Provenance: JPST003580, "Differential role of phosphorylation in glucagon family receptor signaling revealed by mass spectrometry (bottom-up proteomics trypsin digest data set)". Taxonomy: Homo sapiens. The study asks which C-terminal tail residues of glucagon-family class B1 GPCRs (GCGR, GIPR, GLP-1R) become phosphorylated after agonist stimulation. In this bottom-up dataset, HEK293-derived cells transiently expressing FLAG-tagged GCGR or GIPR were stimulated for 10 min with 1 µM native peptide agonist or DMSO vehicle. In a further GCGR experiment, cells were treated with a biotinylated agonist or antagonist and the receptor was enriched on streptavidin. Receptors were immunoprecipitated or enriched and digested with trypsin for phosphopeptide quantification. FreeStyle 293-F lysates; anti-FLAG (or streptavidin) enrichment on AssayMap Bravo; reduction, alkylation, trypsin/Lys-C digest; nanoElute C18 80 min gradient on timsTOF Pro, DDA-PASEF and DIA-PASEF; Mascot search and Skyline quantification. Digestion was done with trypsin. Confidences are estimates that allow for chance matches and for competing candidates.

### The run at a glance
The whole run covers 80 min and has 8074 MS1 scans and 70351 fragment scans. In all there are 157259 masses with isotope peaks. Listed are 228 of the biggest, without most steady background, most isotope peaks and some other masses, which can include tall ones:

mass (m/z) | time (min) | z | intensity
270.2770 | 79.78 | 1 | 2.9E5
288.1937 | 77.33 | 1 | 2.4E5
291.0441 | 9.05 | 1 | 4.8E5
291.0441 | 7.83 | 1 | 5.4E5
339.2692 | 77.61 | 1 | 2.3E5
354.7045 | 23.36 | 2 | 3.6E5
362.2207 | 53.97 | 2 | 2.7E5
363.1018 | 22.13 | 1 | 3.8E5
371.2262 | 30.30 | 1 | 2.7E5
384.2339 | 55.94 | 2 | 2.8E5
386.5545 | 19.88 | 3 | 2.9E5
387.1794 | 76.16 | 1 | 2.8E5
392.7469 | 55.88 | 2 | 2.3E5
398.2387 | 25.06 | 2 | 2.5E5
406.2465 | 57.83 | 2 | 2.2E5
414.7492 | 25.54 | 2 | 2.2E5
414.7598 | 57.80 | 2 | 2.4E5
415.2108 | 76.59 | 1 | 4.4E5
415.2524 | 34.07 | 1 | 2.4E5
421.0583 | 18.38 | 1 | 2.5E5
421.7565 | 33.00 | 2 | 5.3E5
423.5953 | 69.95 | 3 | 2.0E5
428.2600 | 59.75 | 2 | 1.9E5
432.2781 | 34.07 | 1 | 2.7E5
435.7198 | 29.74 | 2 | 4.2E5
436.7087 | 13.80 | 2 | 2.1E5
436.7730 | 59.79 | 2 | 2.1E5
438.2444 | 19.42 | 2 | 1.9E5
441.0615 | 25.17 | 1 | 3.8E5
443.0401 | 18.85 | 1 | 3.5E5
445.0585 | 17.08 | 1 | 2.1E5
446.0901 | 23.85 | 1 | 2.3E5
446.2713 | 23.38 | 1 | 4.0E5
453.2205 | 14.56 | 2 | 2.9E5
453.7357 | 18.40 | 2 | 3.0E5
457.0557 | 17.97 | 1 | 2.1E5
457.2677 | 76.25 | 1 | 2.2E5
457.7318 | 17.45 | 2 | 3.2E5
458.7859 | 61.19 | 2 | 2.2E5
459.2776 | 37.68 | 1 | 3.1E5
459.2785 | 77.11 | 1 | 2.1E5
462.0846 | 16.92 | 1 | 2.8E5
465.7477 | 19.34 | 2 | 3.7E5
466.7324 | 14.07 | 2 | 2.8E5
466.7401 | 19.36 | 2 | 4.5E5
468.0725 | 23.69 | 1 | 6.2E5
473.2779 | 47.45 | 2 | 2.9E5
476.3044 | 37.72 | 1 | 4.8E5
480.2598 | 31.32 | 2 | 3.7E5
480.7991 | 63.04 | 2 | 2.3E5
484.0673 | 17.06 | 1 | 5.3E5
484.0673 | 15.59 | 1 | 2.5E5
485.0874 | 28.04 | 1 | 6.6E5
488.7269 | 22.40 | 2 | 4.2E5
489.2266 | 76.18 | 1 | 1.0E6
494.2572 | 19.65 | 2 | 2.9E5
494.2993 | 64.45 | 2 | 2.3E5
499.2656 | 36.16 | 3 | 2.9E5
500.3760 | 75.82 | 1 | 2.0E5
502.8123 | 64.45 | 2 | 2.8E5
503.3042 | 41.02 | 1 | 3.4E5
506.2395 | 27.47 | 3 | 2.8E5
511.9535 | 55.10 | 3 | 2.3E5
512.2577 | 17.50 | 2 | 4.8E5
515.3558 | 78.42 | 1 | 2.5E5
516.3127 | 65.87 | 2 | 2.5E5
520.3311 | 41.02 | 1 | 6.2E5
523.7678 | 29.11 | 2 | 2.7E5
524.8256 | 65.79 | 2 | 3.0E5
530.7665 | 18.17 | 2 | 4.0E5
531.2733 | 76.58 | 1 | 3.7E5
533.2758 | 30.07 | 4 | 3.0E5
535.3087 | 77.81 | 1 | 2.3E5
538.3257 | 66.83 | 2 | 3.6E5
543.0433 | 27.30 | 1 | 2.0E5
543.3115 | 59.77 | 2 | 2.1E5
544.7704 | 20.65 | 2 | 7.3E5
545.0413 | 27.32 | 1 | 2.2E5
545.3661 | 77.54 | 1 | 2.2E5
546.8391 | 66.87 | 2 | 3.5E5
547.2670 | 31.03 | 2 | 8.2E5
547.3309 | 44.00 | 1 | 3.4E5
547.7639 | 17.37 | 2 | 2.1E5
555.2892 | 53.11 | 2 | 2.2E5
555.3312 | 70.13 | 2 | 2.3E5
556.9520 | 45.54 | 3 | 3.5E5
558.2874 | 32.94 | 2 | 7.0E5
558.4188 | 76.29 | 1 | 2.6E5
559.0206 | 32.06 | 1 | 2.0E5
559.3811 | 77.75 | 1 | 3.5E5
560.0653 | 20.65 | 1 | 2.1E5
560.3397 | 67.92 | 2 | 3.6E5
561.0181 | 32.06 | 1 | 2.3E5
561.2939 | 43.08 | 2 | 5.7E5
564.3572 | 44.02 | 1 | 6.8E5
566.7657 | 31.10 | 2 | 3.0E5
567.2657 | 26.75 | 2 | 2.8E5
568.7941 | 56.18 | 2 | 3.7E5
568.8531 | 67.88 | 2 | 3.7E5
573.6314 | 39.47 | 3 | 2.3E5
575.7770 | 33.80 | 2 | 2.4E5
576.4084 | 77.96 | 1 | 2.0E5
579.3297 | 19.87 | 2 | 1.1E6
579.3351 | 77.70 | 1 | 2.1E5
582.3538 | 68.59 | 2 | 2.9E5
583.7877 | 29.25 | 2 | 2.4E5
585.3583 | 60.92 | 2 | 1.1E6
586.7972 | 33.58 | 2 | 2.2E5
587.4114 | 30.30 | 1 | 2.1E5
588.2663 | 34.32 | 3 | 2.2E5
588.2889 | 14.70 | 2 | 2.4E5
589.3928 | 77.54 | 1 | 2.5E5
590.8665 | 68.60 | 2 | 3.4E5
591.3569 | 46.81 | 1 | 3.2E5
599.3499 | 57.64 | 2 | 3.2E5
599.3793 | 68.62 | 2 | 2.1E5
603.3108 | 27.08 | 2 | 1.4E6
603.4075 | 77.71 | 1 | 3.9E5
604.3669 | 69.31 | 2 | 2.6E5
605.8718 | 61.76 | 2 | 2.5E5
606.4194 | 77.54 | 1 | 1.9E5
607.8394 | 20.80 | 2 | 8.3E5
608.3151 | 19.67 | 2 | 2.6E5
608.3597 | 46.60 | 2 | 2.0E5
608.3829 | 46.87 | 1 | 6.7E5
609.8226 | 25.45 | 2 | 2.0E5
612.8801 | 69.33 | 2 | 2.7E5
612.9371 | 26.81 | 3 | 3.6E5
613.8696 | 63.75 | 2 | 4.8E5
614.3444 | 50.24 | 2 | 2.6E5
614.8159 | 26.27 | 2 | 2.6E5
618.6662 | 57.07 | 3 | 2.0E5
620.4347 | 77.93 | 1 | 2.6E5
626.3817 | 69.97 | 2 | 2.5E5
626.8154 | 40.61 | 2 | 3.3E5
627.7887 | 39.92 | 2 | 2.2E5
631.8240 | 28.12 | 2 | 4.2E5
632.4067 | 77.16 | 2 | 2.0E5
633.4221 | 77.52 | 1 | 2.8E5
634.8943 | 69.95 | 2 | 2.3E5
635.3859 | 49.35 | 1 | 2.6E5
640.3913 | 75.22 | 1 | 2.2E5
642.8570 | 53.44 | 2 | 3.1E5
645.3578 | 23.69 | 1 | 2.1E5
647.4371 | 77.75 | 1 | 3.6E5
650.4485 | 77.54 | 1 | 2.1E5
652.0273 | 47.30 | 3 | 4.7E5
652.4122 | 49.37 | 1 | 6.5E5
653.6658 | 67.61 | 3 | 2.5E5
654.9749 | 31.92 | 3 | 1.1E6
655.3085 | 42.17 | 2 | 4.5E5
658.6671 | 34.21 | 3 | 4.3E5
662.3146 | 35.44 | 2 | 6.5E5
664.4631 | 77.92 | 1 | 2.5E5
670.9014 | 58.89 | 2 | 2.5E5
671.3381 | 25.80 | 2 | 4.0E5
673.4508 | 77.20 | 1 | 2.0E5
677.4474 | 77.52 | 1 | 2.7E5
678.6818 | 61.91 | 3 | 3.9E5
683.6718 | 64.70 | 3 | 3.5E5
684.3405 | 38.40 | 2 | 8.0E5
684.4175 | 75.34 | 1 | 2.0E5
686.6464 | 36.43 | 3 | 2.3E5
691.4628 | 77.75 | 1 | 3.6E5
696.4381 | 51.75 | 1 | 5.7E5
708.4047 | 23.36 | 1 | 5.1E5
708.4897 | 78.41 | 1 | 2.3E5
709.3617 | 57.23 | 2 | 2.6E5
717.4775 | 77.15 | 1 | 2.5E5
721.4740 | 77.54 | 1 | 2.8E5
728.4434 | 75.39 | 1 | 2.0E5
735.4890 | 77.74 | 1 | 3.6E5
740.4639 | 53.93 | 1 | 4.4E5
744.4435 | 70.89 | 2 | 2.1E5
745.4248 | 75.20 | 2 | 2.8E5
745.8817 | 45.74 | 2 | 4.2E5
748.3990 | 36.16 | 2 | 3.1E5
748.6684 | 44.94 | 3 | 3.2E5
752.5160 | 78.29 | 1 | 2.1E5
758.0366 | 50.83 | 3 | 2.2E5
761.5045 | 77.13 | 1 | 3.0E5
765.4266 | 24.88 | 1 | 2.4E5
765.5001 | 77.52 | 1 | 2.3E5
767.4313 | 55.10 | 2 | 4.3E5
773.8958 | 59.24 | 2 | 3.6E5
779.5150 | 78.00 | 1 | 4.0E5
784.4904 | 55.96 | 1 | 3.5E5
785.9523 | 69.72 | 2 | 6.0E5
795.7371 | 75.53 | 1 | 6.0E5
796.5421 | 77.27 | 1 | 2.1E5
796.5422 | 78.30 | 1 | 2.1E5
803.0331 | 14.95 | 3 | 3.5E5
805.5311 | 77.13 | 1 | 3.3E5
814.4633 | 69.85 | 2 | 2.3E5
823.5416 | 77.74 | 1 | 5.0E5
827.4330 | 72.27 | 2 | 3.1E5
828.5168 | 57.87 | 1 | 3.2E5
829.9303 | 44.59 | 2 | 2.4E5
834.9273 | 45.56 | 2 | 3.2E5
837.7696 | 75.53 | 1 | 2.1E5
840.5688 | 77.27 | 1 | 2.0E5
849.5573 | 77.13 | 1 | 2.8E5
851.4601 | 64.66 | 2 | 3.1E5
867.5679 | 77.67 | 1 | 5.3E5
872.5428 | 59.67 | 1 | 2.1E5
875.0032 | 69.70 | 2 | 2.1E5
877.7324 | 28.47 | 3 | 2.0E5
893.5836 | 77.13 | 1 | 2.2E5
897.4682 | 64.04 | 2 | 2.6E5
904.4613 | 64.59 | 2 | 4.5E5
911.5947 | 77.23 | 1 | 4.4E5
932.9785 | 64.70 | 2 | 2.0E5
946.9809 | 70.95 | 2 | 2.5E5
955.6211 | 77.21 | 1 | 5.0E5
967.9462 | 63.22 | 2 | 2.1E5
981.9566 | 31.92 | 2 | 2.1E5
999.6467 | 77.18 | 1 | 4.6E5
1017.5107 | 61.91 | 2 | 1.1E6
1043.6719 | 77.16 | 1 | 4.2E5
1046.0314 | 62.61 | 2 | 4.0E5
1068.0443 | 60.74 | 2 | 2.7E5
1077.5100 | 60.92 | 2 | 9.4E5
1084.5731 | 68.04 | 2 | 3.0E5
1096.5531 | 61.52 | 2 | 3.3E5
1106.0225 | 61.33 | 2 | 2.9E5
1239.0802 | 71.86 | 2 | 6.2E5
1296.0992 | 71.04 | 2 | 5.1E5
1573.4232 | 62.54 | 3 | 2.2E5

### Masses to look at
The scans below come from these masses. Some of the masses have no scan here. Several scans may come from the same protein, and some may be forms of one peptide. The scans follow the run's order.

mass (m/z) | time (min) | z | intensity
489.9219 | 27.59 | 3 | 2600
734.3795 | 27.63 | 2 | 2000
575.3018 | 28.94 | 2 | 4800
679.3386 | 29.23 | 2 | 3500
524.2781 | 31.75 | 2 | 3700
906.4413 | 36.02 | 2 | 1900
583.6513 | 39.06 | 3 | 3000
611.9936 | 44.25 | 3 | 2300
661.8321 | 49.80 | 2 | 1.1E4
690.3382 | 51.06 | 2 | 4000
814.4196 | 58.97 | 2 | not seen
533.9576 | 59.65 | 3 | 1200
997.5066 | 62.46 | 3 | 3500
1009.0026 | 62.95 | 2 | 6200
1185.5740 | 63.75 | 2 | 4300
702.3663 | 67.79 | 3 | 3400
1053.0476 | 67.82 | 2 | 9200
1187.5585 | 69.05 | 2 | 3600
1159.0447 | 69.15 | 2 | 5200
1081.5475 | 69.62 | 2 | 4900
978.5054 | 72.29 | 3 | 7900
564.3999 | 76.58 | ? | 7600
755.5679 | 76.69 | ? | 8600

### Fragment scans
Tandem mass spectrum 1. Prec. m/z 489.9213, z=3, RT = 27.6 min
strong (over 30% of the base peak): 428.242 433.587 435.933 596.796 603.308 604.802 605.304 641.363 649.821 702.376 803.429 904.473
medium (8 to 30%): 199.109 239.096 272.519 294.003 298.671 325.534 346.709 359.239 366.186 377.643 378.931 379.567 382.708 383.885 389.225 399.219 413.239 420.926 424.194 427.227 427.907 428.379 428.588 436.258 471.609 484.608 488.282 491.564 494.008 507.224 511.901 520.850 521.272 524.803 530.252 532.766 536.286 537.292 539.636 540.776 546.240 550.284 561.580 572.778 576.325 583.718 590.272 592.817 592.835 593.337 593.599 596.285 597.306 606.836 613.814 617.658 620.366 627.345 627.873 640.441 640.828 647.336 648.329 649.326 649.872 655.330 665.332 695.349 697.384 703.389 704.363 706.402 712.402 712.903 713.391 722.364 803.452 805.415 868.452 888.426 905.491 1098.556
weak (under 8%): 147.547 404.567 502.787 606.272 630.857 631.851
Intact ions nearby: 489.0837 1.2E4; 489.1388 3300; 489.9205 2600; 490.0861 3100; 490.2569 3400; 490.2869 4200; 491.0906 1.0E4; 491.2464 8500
Labelled peaks:
359.239: y3
488.282: y4
603.308: y5
702.376: y6
803.429: y7
904.473: y8
521.272: y9 2+
1098.556: y10
613.814: y11 2+
649.326: y12 2+
427.227: b4
665.332: b6
647.336: b12 2+
540.776: y10-H2O 2+
604.802: y11-H2O 2+
605.304: y11-NH3 2+
640.828: y12-NH3 2+
424.194: internal-QGHT
Assignment: (cam)-LAQGHTTVDELAR (85%)
Source protein: Plectin (PLEC, Q15149)

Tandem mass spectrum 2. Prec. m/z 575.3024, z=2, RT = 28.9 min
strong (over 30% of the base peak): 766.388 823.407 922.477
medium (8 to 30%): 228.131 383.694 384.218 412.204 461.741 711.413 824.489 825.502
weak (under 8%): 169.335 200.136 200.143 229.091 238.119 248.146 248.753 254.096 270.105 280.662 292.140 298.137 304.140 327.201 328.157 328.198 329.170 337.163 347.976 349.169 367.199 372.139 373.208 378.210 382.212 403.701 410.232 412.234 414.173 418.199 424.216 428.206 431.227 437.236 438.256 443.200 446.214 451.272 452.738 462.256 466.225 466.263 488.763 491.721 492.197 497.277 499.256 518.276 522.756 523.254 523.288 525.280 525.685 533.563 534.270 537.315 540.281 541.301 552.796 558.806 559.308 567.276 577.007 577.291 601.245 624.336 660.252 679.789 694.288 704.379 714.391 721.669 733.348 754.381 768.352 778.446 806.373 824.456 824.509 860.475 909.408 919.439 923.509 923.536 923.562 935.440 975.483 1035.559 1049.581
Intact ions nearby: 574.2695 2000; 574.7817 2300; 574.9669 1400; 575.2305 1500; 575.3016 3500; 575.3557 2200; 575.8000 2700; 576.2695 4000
Labelled peaks:
540.281: y4
766.388: y6
383.694: y6 2+
823.407: y7
412.204: y7 2+
922.477: y8
461.741: y8 2+
1035.559: y9
518.276: y9 2+
228.131: b2
327.201: b3
384.218: b4
860.475: b8
975.483: b9
523.254: y4-NH3
806.373: y7-NH3
403.701: y7-NH3 2+
452.738: y8-H2O 2+
200.136: a2
Assignment: (cam)-GLVGPELHDR (80%)
Source protein: Plectin (PLEC, Q15149), if the peptide is right

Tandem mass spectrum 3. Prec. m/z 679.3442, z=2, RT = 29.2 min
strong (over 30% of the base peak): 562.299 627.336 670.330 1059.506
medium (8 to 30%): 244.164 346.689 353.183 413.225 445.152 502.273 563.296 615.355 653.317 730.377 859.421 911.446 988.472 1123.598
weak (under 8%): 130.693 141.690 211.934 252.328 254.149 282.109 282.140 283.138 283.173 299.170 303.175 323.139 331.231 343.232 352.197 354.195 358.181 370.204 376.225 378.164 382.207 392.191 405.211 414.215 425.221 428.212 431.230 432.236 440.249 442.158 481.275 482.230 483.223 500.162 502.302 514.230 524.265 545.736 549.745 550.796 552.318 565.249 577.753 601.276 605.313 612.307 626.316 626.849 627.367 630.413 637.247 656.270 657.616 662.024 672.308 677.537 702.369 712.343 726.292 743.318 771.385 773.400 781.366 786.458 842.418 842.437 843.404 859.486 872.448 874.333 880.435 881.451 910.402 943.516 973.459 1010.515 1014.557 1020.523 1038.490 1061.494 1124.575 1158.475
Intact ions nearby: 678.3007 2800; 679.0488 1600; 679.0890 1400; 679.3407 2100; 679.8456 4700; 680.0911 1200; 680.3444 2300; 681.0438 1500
Labelled peaks:
303.175: y2
431.230: y3
502.273: y4
615.355: y5
730.377: y6
859.421: y7
988.472: y8
1059.506: y9
299.170: b2
370.204: b3
743.318: b6
413.225: y3-H2O
414.215: y3-NH3
282.140: b2-NH3
352.197: b3-H2O
353.183: b3-NH3
482.230: b4-NH3
726.292: b6-NH3
910.402: b8-NH3
1038.490: b9-NH3
670.330: prec-H2O 2+
428.212: internal-DLAQ
445.152: internal-AEED
Assignment: (cam)-QLAEEDLAQQR (45%)
Source protein: Plectin (PLEC, Q15149), if the peptide is right

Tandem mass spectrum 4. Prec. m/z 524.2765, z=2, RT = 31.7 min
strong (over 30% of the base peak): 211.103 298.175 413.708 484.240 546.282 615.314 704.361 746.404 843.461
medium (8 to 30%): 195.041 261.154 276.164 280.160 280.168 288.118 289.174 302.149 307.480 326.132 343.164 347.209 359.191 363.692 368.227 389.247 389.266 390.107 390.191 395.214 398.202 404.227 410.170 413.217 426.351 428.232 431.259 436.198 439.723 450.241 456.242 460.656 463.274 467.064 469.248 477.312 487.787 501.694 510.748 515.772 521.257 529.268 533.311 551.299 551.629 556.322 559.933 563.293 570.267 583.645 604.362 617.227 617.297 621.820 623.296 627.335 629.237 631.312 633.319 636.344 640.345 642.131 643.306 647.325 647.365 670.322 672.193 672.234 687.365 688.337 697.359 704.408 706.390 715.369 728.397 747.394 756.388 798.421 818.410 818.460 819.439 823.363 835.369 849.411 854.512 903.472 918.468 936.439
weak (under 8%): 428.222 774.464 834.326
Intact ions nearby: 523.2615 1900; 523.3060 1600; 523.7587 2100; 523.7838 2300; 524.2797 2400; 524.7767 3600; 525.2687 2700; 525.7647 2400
Labelled peaks:
261.154: y2
431.259: y4
546.282: y5
647.325: y6
746.404: y7
843.461: y8
302.149: b2
617.297: b5
688.337: b6
529.268: y5-NH3
728.397: y7-H2O
670.322: b6-H2O
515.772: prec-NH3 2+
Assignment: (cam)-FPVTDAVNK (70%)
Source protein: Plectin (PLEC, Q15149), if the peptide is right

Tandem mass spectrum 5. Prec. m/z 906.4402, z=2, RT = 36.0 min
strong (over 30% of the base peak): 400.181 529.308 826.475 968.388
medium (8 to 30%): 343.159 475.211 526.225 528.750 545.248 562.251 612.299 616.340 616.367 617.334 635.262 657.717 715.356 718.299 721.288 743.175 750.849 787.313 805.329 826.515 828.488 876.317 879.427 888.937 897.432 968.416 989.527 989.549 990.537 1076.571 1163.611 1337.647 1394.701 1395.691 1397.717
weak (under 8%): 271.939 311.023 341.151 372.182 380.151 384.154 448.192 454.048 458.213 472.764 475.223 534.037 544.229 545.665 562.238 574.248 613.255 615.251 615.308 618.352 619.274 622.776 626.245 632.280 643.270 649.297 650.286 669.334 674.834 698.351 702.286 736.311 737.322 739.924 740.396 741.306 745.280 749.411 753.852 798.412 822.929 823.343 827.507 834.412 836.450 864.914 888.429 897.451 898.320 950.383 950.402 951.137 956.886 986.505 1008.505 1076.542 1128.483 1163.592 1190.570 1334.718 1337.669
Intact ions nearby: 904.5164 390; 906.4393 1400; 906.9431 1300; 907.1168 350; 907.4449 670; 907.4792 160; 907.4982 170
Labelled peaks:
529.308: y5
616.340: y6
826.475: y8
989.549: y9
1076.571: y10
1163.611: y11
1337.669: y13
669.334: y13 2+
1394.701: y14
834.412: y17 2+
475.211: b5
562.251: b6
736.311: b8
823.343: b9
400.181: b4-H2O
544.229: b6-H2O
718.299: b8-H2O
805.329: b9-H2O
968.388: b10-H2O
897.432: prec-H2O 2+
Assignment: (cam)-SSSVGSSSSYPISPAVSR (85%)
Source protein: Plectin (PLEC, Q15149)

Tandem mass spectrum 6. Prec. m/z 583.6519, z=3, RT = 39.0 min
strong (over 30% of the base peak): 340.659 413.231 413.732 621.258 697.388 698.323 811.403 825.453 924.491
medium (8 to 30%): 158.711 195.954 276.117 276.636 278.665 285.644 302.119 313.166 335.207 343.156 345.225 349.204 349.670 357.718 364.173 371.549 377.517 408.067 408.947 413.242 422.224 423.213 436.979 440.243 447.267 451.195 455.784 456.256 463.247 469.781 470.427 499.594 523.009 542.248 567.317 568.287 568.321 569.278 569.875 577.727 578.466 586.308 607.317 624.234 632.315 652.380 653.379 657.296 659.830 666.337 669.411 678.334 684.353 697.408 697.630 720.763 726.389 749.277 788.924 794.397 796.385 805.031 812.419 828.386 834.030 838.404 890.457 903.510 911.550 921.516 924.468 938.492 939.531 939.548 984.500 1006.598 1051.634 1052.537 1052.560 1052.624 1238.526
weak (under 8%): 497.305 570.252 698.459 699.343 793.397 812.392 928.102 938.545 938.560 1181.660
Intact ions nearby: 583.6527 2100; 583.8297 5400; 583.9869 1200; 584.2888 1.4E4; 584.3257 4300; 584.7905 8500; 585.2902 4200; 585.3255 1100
Labelled peaks:
440.243: y3
569.278: y4
698.323: y5
349.670: y5 2+
811.403: y6
924.491: y7
1052.537: y8
456.256: b3
697.408: b5
349.204: b5 2+
825.453: b6
413.231: b6 2+
938.545: b7
469.781: b7 2+
1051.634: b8
422.224: y3-H2O
423.213: y3-NH3
340.659: y5-H2O 2+
793.397: y6-H2O
921.516: b7-NH3
Assignment: (cam)-LREQLQLLEEQHR (40%) / LRE(cam)QLQLLEEQHR (15%)
Too few site-determining ions to place the modification firmly.
Source protein: Plectin (PLEC, Q15149), if the peptide is right

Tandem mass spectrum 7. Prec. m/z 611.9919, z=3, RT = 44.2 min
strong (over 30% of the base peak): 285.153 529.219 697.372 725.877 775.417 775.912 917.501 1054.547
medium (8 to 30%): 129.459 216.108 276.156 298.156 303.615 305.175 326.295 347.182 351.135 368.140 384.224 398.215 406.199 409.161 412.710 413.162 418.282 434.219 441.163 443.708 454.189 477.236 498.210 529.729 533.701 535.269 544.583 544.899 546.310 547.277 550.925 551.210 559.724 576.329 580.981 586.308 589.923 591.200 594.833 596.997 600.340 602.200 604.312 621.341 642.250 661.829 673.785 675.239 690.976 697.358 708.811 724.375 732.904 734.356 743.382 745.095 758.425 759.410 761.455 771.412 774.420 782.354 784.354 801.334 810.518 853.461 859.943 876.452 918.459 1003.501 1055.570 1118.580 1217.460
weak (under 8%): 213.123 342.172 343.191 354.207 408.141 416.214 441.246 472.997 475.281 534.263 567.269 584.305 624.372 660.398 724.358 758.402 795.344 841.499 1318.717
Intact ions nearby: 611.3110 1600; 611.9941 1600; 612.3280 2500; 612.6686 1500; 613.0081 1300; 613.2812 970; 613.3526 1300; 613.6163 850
Labelled peaks:
276.156: y2
434.219: y4
660.398: y6
1054.547: y9
697.372: y12 2+
725.877: y13 2+
775.417: y14 2+
853.461: y16 2+
285.153: b3
384.224: b4
441.246: b5
917.501: b9
416.214: y4-H2O
771.412: y7-NH3
Assignment: (cam)-AGVVGPELHEQLLSAEK (65%)
Source protein: Plectin (PLEC, Q15149), if the peptide is right

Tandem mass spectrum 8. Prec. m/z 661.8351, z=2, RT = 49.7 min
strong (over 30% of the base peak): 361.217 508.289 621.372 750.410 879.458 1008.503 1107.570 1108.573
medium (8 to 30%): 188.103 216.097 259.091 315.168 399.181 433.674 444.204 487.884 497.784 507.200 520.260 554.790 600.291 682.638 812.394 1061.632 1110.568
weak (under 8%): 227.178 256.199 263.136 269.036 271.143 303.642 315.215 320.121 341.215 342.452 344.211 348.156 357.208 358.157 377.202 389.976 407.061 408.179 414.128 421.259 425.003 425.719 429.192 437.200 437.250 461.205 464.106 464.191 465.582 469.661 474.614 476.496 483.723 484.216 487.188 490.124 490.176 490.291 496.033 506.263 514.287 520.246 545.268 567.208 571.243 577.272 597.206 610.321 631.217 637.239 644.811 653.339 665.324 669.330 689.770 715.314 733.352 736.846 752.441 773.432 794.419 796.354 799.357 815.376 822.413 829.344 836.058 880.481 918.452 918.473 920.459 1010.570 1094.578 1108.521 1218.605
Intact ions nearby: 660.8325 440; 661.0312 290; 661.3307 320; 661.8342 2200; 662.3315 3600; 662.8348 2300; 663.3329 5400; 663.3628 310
Labelled peaks:
361.217: y3
508.289: y4
621.372: y5
750.410: y6
879.458: y7
1008.503: y8
1107.570: y9
216.097: b2
315.168: b3
444.204: b4
815.376: b7
1218.605: y10-NH3
188.103: a2
259.091: internal-EE
1108.573: y9 isotope
Assignment: SQVEEELFSVR (99%)
Source protein: Plectin (PLEC, Q15149)

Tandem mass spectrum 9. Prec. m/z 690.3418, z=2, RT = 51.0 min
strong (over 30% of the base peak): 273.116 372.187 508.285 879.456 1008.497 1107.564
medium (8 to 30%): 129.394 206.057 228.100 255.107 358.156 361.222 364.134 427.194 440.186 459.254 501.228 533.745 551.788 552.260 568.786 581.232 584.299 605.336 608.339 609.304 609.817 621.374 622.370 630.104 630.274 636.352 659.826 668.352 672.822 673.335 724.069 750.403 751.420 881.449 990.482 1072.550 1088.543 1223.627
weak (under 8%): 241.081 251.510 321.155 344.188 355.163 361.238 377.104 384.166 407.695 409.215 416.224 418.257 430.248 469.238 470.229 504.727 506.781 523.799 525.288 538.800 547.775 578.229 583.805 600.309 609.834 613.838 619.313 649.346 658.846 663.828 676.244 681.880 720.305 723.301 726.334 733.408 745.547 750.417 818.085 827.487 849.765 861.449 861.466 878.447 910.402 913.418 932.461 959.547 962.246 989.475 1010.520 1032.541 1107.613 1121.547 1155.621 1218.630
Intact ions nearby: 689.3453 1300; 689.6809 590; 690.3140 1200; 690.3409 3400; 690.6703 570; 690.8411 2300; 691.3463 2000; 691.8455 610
Relative to scan 8, this peptide measures about 57.01 Da heavier. Shared peaks include that scan's y3, y4, y5, y6, y7, y8 and y9. Moved by the same mass: that scan's b2 to 273.116, b3 to 372.187, b4 to 501.228.
Labelled peaks:
361.222: y3
508.285: y4
621.374: y5
750.417: y6
879.456: y7
1008.497: y8
1107.564: y9
273.116: b2
372.187: b3
501.228: b4
630.274: b5
861.449: y7-H2O
990.482: y8-H2O
609.304: y10-H2O 2+
255.107: b2-H2O
355.163: b3-NH3
344.188: a3
Assignment: (cam)-SQVEEELFSVR (75%)
Source protein: Plectin (PLEC, Q15149), if the peptide is right

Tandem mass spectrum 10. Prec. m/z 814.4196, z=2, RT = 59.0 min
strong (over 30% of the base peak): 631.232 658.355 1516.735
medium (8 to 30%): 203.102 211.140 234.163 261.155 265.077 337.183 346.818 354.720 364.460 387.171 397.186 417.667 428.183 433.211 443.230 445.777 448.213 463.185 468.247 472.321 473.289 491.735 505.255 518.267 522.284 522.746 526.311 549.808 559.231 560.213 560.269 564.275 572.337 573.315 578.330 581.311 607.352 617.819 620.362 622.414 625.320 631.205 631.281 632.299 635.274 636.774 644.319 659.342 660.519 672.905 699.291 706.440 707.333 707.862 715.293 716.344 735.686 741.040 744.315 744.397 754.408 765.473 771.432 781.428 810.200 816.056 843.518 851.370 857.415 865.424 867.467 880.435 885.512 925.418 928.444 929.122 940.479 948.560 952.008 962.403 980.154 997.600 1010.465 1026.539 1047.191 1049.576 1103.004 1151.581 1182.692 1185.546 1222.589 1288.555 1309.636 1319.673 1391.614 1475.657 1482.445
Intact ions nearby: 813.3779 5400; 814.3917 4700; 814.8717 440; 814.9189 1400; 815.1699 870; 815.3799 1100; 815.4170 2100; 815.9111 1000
Labelled peaks:
448.213: y4
658.355: y6
771.432: y7
997.600: y9
1182.692: y11
631.232: b6
744.315: b7
857.415: b8
754.408: y7-NH3
Assignment: (cam)-DDGTGQLLLPLSDAR (35%)
Source protein: Plectin (PLEC, Q15149), if the peptide is right

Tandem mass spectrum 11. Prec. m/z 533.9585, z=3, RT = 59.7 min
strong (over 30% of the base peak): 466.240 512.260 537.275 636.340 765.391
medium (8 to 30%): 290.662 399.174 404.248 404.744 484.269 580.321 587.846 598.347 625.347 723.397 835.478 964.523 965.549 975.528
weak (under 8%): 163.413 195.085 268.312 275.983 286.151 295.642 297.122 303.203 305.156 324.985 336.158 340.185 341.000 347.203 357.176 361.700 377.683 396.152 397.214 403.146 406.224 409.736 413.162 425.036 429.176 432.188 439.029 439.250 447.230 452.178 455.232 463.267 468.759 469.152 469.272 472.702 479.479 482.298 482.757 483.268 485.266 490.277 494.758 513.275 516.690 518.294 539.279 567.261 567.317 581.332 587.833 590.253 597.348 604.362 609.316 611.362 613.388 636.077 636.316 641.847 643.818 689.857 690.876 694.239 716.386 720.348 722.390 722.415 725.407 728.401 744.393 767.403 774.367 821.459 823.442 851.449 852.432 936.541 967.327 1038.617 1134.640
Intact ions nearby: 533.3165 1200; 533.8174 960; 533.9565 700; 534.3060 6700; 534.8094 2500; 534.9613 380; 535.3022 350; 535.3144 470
Labelled peaks:
466.240: y3
537.275: y4
636.340: y5
765.391: y6
975.528: y8
641.847: y10 2+
512.260: b4
625.347: b5
722.390: b6
361.700: b6 2+
835.478: b7
964.523: b8
482.757: b8 2+
1134.640: b10
286.151: y2-NH3
597.348: a5
340.185: internal-PLE
399.174: internal-GFH(cam)
439.250: internal-PLEV
Assignment: LGFH(cam)LPLEVAYQR (65%) / (cam)-LGFHLPLEVAYQR (10%)
Too few site-determining ions to place the modification firmly.
Source protein: Plectin (PLEC, Q15149), if the peptide is right

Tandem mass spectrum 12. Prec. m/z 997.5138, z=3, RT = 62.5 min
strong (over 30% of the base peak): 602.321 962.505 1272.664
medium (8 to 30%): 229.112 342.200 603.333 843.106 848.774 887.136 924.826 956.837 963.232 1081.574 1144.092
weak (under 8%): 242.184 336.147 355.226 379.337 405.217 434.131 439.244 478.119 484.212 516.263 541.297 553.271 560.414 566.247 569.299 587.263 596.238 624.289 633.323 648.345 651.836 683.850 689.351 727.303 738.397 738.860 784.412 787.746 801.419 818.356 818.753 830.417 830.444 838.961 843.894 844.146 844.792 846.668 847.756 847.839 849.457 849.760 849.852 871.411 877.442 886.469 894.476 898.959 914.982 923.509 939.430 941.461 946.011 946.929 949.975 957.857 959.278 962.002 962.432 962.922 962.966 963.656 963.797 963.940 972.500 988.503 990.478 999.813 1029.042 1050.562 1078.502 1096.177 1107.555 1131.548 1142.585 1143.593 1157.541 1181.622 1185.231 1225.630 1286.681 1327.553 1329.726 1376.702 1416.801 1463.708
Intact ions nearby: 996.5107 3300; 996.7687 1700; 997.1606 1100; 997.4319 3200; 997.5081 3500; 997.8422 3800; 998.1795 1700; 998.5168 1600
Labelled peaks: none
Assignment: unknown

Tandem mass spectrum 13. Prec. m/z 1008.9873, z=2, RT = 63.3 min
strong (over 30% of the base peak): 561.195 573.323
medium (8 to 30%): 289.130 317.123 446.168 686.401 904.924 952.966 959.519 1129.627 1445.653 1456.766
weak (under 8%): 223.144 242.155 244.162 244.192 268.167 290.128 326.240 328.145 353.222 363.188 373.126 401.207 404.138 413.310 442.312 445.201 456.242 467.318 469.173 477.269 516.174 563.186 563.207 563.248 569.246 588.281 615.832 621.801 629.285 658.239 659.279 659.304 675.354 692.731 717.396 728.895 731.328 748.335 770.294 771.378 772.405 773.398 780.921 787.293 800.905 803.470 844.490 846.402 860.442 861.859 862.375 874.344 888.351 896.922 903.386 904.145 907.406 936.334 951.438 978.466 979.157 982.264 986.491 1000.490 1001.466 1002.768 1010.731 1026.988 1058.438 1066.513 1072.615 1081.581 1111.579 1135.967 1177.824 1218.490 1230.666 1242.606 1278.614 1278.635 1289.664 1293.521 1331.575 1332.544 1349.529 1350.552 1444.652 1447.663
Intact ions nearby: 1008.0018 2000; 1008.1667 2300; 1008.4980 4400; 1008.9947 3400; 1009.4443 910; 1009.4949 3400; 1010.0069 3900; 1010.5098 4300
Labelled peaks:
363.188: y3
573.323: y5
686.401: y6
959.519: y8
1072.615: y9
1129.627: y10
1230.666: y11
615.832: y11 2+
1456.766: y13
728.895: y13 2+
317.123: b2
446.168: b3
561.195: b4
658.239: b5
787.293: b6
888.351: b7
1058.438: b9
1218.490: b10
1331.575: b11
1444.652: b12
289.130: a2
1000.490: prec-NH3 2+
1445.653: b12 isotope
Assignment: (cam)-C(cam)VEDPETGLC(cam)LLPLTDK (75%)
Source protein: Plectin (PLEC, Q15149), if the peptide is right

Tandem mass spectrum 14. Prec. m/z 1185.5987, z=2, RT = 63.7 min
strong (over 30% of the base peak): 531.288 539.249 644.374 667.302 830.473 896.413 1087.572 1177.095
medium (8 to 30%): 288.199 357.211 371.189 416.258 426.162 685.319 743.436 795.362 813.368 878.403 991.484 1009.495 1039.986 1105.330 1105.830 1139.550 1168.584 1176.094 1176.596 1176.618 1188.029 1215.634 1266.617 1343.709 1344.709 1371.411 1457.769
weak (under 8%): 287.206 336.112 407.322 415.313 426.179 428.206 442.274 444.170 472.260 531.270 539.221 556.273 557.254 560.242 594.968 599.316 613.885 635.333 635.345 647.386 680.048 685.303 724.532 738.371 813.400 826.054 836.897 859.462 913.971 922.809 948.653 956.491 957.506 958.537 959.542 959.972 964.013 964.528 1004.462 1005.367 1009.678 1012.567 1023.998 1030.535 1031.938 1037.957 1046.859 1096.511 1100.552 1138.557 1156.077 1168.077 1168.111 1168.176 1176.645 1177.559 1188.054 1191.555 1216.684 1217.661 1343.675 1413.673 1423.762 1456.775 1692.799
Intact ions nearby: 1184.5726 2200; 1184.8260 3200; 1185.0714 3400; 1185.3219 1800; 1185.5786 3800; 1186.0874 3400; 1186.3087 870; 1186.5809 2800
Labelled peaks:
288.199: y2
416.258: y3
531.288: y4
644.374: y5
743.436: y6
830.473: y7
958.537: y8
1087.572: y9
1215.634: y10
1343.675: y11
1456.775: y12
964.013: y16 2+
444.170: b3
557.254: b4
685.319: b5
813.368: b6
599.316: y10-H2O 2+
426.162: b3-H2O
539.249: b4-H2O
667.302: b5-H2O
795.362: b6-H2O
896.413: b7-H2O
1009.495: b8-H2O
1138.557: b9-NH3
1266.617: b10-NH3
1176.596: prec-H2O 2+
1177.095: prec-NH3 2+
371.189: internal-QEL
959.542: y8 isotope
1457.769: y12 isotope
Assignment: (cam)-EQELQQTLQQEQSVLDQLR (50%) / E(cam)QELQQTLQQEQSVLDQLR (10%) / EQE(cam)LQQTLQQEQSVLDQLR (5%)
Too few site-determining ions to place the modification firmly.
Source protein: Plectin (PLEC, Q15149), if the peptide is right

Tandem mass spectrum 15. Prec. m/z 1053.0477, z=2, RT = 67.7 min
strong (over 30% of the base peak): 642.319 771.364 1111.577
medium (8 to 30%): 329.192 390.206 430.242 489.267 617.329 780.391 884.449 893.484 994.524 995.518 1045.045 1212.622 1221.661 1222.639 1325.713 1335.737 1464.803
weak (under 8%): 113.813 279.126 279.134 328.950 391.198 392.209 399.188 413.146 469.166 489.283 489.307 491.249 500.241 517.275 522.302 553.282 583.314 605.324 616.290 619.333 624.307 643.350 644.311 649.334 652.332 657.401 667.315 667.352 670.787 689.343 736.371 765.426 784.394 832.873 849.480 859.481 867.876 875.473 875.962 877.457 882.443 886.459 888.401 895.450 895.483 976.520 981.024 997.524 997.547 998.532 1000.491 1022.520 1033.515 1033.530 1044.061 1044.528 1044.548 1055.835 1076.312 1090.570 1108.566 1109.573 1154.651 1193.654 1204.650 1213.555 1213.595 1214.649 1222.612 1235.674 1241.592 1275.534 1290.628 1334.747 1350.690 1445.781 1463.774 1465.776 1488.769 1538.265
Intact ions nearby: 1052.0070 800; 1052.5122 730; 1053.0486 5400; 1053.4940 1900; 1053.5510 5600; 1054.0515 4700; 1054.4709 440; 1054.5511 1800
Labelled peaks:
329.192: y3
430.242: y4
642.319: y6
771.364: y7
884.449: y8
997.524: y9
1111.577: y11
1212.622: y12
1325.713: y13
1488.769: y14
390.206: b3
489.267: b4
617.329: b5
780.391: b6
893.484: b7
994.524: b8
1108.566: b10
1221.661: b11
1334.747: b12
1463.774: b13
624.307: y6-H2O
736.371: y14-NH3 2+
875.473: b7-H2O
976.520: b8-H2O
1033.530: b9-H2O
1090.570: b10-H2O
1445.781: b13-H2O
1193.654: a11
1044.061: prec-H2O 2+
1044.528: prec-NH3 2+
391.198: internal-VQY
998.532: y9 isotope
Assignment: FLEVQYLTGGLIEPDTPGR (99%)
Source protein: Plectin (PLEC, Q15149)

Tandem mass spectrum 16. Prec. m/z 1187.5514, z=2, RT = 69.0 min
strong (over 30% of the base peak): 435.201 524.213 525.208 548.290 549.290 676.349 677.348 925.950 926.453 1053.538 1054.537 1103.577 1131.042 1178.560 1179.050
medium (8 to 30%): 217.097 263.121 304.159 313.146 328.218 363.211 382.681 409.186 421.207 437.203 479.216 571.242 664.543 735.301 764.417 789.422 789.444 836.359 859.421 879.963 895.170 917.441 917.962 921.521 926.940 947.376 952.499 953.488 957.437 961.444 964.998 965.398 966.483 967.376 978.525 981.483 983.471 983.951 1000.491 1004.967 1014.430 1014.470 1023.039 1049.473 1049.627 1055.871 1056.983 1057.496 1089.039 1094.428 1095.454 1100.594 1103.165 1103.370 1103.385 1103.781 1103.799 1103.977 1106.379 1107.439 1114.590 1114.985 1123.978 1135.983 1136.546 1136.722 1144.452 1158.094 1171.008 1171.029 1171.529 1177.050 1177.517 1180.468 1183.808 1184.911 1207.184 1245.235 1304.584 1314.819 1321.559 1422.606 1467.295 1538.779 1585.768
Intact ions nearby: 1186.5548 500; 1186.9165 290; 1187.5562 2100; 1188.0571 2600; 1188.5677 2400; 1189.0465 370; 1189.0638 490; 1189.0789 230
Labelled peaks:
304.159: y2
435.201: y3
548.290: y4
676.349: y5
789.422: y6
952.499: y7
1053.538: y8
1538.779: y12
925.950: y15 2+
983.471: y16 2+
1056.983: y17 2+
409.186: b3
524.213: b4
735.301: b6
836.359: b7
965.398: b8
1094.428: b9
1321.559: b11
1422.606: b12
917.441: y15-NH3 2+
947.376: b8-H2O
1178.560: prec-H2O 2+
1179.050: prec-NH3 2+
926.453: y15 2+ isotope
Assignment: (cam)-GFFDPNTEENLTYLQLMER (75%)
Source protein: Plectin (PLEC, Q15149), if the peptide is right

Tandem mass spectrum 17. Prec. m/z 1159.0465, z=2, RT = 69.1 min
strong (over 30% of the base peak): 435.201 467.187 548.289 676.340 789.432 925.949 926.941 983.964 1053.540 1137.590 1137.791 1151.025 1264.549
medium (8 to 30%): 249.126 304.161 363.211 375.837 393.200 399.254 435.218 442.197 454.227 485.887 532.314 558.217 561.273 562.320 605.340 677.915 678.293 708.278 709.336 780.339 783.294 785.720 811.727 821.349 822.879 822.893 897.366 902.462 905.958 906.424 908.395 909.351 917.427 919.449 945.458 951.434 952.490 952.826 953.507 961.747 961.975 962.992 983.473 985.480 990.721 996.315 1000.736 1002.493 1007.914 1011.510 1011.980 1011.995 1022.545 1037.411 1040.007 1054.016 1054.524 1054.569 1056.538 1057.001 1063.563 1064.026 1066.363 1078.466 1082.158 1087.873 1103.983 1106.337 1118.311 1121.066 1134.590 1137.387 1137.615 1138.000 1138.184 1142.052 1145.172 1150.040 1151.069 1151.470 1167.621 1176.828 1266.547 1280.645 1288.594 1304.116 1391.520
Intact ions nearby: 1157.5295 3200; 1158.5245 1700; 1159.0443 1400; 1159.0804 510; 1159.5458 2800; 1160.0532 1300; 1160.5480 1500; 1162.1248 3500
Labelled peaks:
304.161: y2
435.201: y3
548.289: y4
676.340: y5
789.432: y6
952.490: y7
1053.540: y8
1280.645: y10
925.949: y15 2+
983.473: y16 2+
1057.001: y17 2+
467.187: b4
678.293: b6
908.395: b8
1037.411: b9
1151.470: b10
1264.549: b11
917.427: y15-NH3 2+
1150.040: prec-H2O 2+
Assignment: GFFDPNTEENLTYLQLMER (99%)
Source protein: Plectin (PLEC, Q15149)

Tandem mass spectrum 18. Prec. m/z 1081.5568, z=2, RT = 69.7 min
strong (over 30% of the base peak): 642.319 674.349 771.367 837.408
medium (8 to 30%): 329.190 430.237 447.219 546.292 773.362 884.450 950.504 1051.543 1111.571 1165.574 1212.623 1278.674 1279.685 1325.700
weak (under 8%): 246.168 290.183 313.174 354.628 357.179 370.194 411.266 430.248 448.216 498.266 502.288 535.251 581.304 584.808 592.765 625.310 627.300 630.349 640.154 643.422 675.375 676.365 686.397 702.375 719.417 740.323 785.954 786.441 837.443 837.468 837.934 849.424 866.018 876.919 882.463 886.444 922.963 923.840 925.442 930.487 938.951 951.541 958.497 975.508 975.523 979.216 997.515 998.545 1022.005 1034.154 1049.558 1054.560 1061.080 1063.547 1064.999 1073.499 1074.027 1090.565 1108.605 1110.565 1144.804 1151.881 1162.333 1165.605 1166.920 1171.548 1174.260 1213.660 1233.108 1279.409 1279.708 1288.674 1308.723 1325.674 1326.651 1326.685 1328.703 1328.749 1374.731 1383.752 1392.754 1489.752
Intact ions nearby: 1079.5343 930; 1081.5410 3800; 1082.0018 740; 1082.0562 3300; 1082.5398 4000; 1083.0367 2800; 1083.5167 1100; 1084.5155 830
Compared with scan 15, the neutral mass is about 57.02 Da heavier. Recurring here: scan 15's y4, y6, y7, y8, y9, y11, y12 and y13. Shifted by that mass: scan 15's b3 to 447.219, b4 to 546.292, b5 to 674.349, b6 to 837.408, b7 to 950.504.
Labelled peaks:
329.190: y3
430.237: y4
642.319: y6
771.367: y7
884.450: y8
997.515: y9
1054.560: y10
1111.571: y11
1212.623: y12
1325.700: y13
922.963: y17 2+
447.219: b3
546.292: b4
674.349: b5
837.408: b6
950.504: b7
1051.543: b8
1165.574: b10
1278.674: b11
1090.565: b9-H2O
1374.731: b12-NH3
290.183: a2
357.179: internal-EVQ
1279.685: b11 isotope
Assignment: (cam)-FLEVQYLTGGLIEPDTPGR (75%)
Source protein: Plectin (PLEC, Q15149), if the peptide is right

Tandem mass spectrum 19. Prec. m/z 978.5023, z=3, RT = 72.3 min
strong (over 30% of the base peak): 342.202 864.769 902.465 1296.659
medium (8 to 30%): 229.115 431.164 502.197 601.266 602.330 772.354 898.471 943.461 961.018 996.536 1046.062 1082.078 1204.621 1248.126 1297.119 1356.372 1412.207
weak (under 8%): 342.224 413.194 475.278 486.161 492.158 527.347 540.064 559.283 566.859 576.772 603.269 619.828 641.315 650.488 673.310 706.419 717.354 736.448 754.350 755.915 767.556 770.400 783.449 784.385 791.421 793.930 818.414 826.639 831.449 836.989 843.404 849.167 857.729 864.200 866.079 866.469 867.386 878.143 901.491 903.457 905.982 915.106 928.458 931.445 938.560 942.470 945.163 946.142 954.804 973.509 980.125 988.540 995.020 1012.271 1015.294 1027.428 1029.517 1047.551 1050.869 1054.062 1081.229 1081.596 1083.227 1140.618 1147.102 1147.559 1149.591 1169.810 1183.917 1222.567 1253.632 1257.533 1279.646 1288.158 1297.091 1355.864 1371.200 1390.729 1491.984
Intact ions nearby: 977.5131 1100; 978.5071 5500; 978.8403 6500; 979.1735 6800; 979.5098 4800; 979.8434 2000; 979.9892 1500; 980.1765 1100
Labelled peaks:
602.330: y6
717.354: y7
619.828: y12 2+
961.018: y19 2+
996.536: y20 2+
1046.062: y21 2+
1081.596: y22 2+
1147.102: y23 2+
1204.621: y24 2+
1248.126: y25 2+
1296.659: y26 2+
902.465: y27 3+
229.115: b2
342.202: b3
641.315: b6
772.354: b7
843.404: b8
942.470: b9
1288.158: y26-NH3 2+
754.350: b7-H2O
1371.200: b28-H2O 2+
502.197: internal-PSDMA
601.266: internal-PSDMAV
Assignment: DLLPSDMAVALLEAQAGTGHIIDPATSAR (90%)
Source protein: Plectin (PLEC, Q15149)

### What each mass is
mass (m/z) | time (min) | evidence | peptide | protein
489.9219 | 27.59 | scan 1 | (cam)-LAQGHTTVDELAR | PLEC
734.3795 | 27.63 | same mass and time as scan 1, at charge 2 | (cam)-LAQGHTTVDELAR | PLEC
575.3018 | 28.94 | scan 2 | (cam)-GLVGPELHDR (uncertain) | PLEC, if the peptide is right
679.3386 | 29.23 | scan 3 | (cam)-QLAEEDLAQQR (only a guess) | PLEC, if the peptide is right
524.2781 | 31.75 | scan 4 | (cam)-FPVTDAVNK (uncertain) | PLEC, if the peptide is right
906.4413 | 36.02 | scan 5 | (cam)-SSSVGSSSSYPISPAVSR | PLEC
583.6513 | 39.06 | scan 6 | (cam)-LREQLQLLEEQHR (only a guess) | PLEC, if the peptide is right
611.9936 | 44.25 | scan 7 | (cam)-AGVVGPELHEQLLSAEK (uncertain) | PLEC, if the peptide is right
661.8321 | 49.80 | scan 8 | SQVEEELFSVR | PLEC
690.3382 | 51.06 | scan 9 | (cam)-SQVEEELFSVR (uncertain) | PLEC, if the peptide is right
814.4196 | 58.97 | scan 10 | (cam)-DDGTGQLLLPLSDAR (only a guess) | PLEC, if the peptide is right
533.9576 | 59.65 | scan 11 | LGFH(cam)LPLEVAYQR (uncertain) | PLEC, if the peptide is right
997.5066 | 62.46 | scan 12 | unlabelled | -
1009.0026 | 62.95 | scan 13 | (cam)-C(cam)VEDPETGLC(cam)LLPLTDK (uncertain) | PLEC, if the peptide is right
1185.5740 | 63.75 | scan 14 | (cam)-EQELQQTLQQEQSVLDQLR (uncertain) | PLEC, if the peptide is right
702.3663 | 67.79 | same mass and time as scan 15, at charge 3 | FLEVQYLTGGLIEPDTPGR | PLEC
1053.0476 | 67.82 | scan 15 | FLEVQYLTGGLIEPDTPGR | PLEC
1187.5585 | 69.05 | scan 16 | (cam)-GFFDPNTEENLTYLQLMER (uncertain) | PLEC, if the peptide is right
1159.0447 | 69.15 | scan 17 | GFFDPNTEENLTYLQLMER | PLEC
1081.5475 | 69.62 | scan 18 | (cam)-FLEVQYLTGGLIEPDTPGR (uncertain) | PLEC, if the peptide is right
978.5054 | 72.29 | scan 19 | DLLPSDMAVALLEAQAGTGHIIDPATSAR | PLEC
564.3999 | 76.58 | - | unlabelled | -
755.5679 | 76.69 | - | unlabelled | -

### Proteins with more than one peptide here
- Scans 1, 5, 8, 15, 17 and 19: 6 peptides of Plectin (PLEC, Q15149). These scans cover residues 2361-2371, 2809-2821, 3184-3212, 4226-4244, 4384-4401 and 4524-4542 of its 4684 residues. Scans 2, 3, 4, 6, 7, 9, 10, 11, 13, 14, 16 and 18 may belong here too.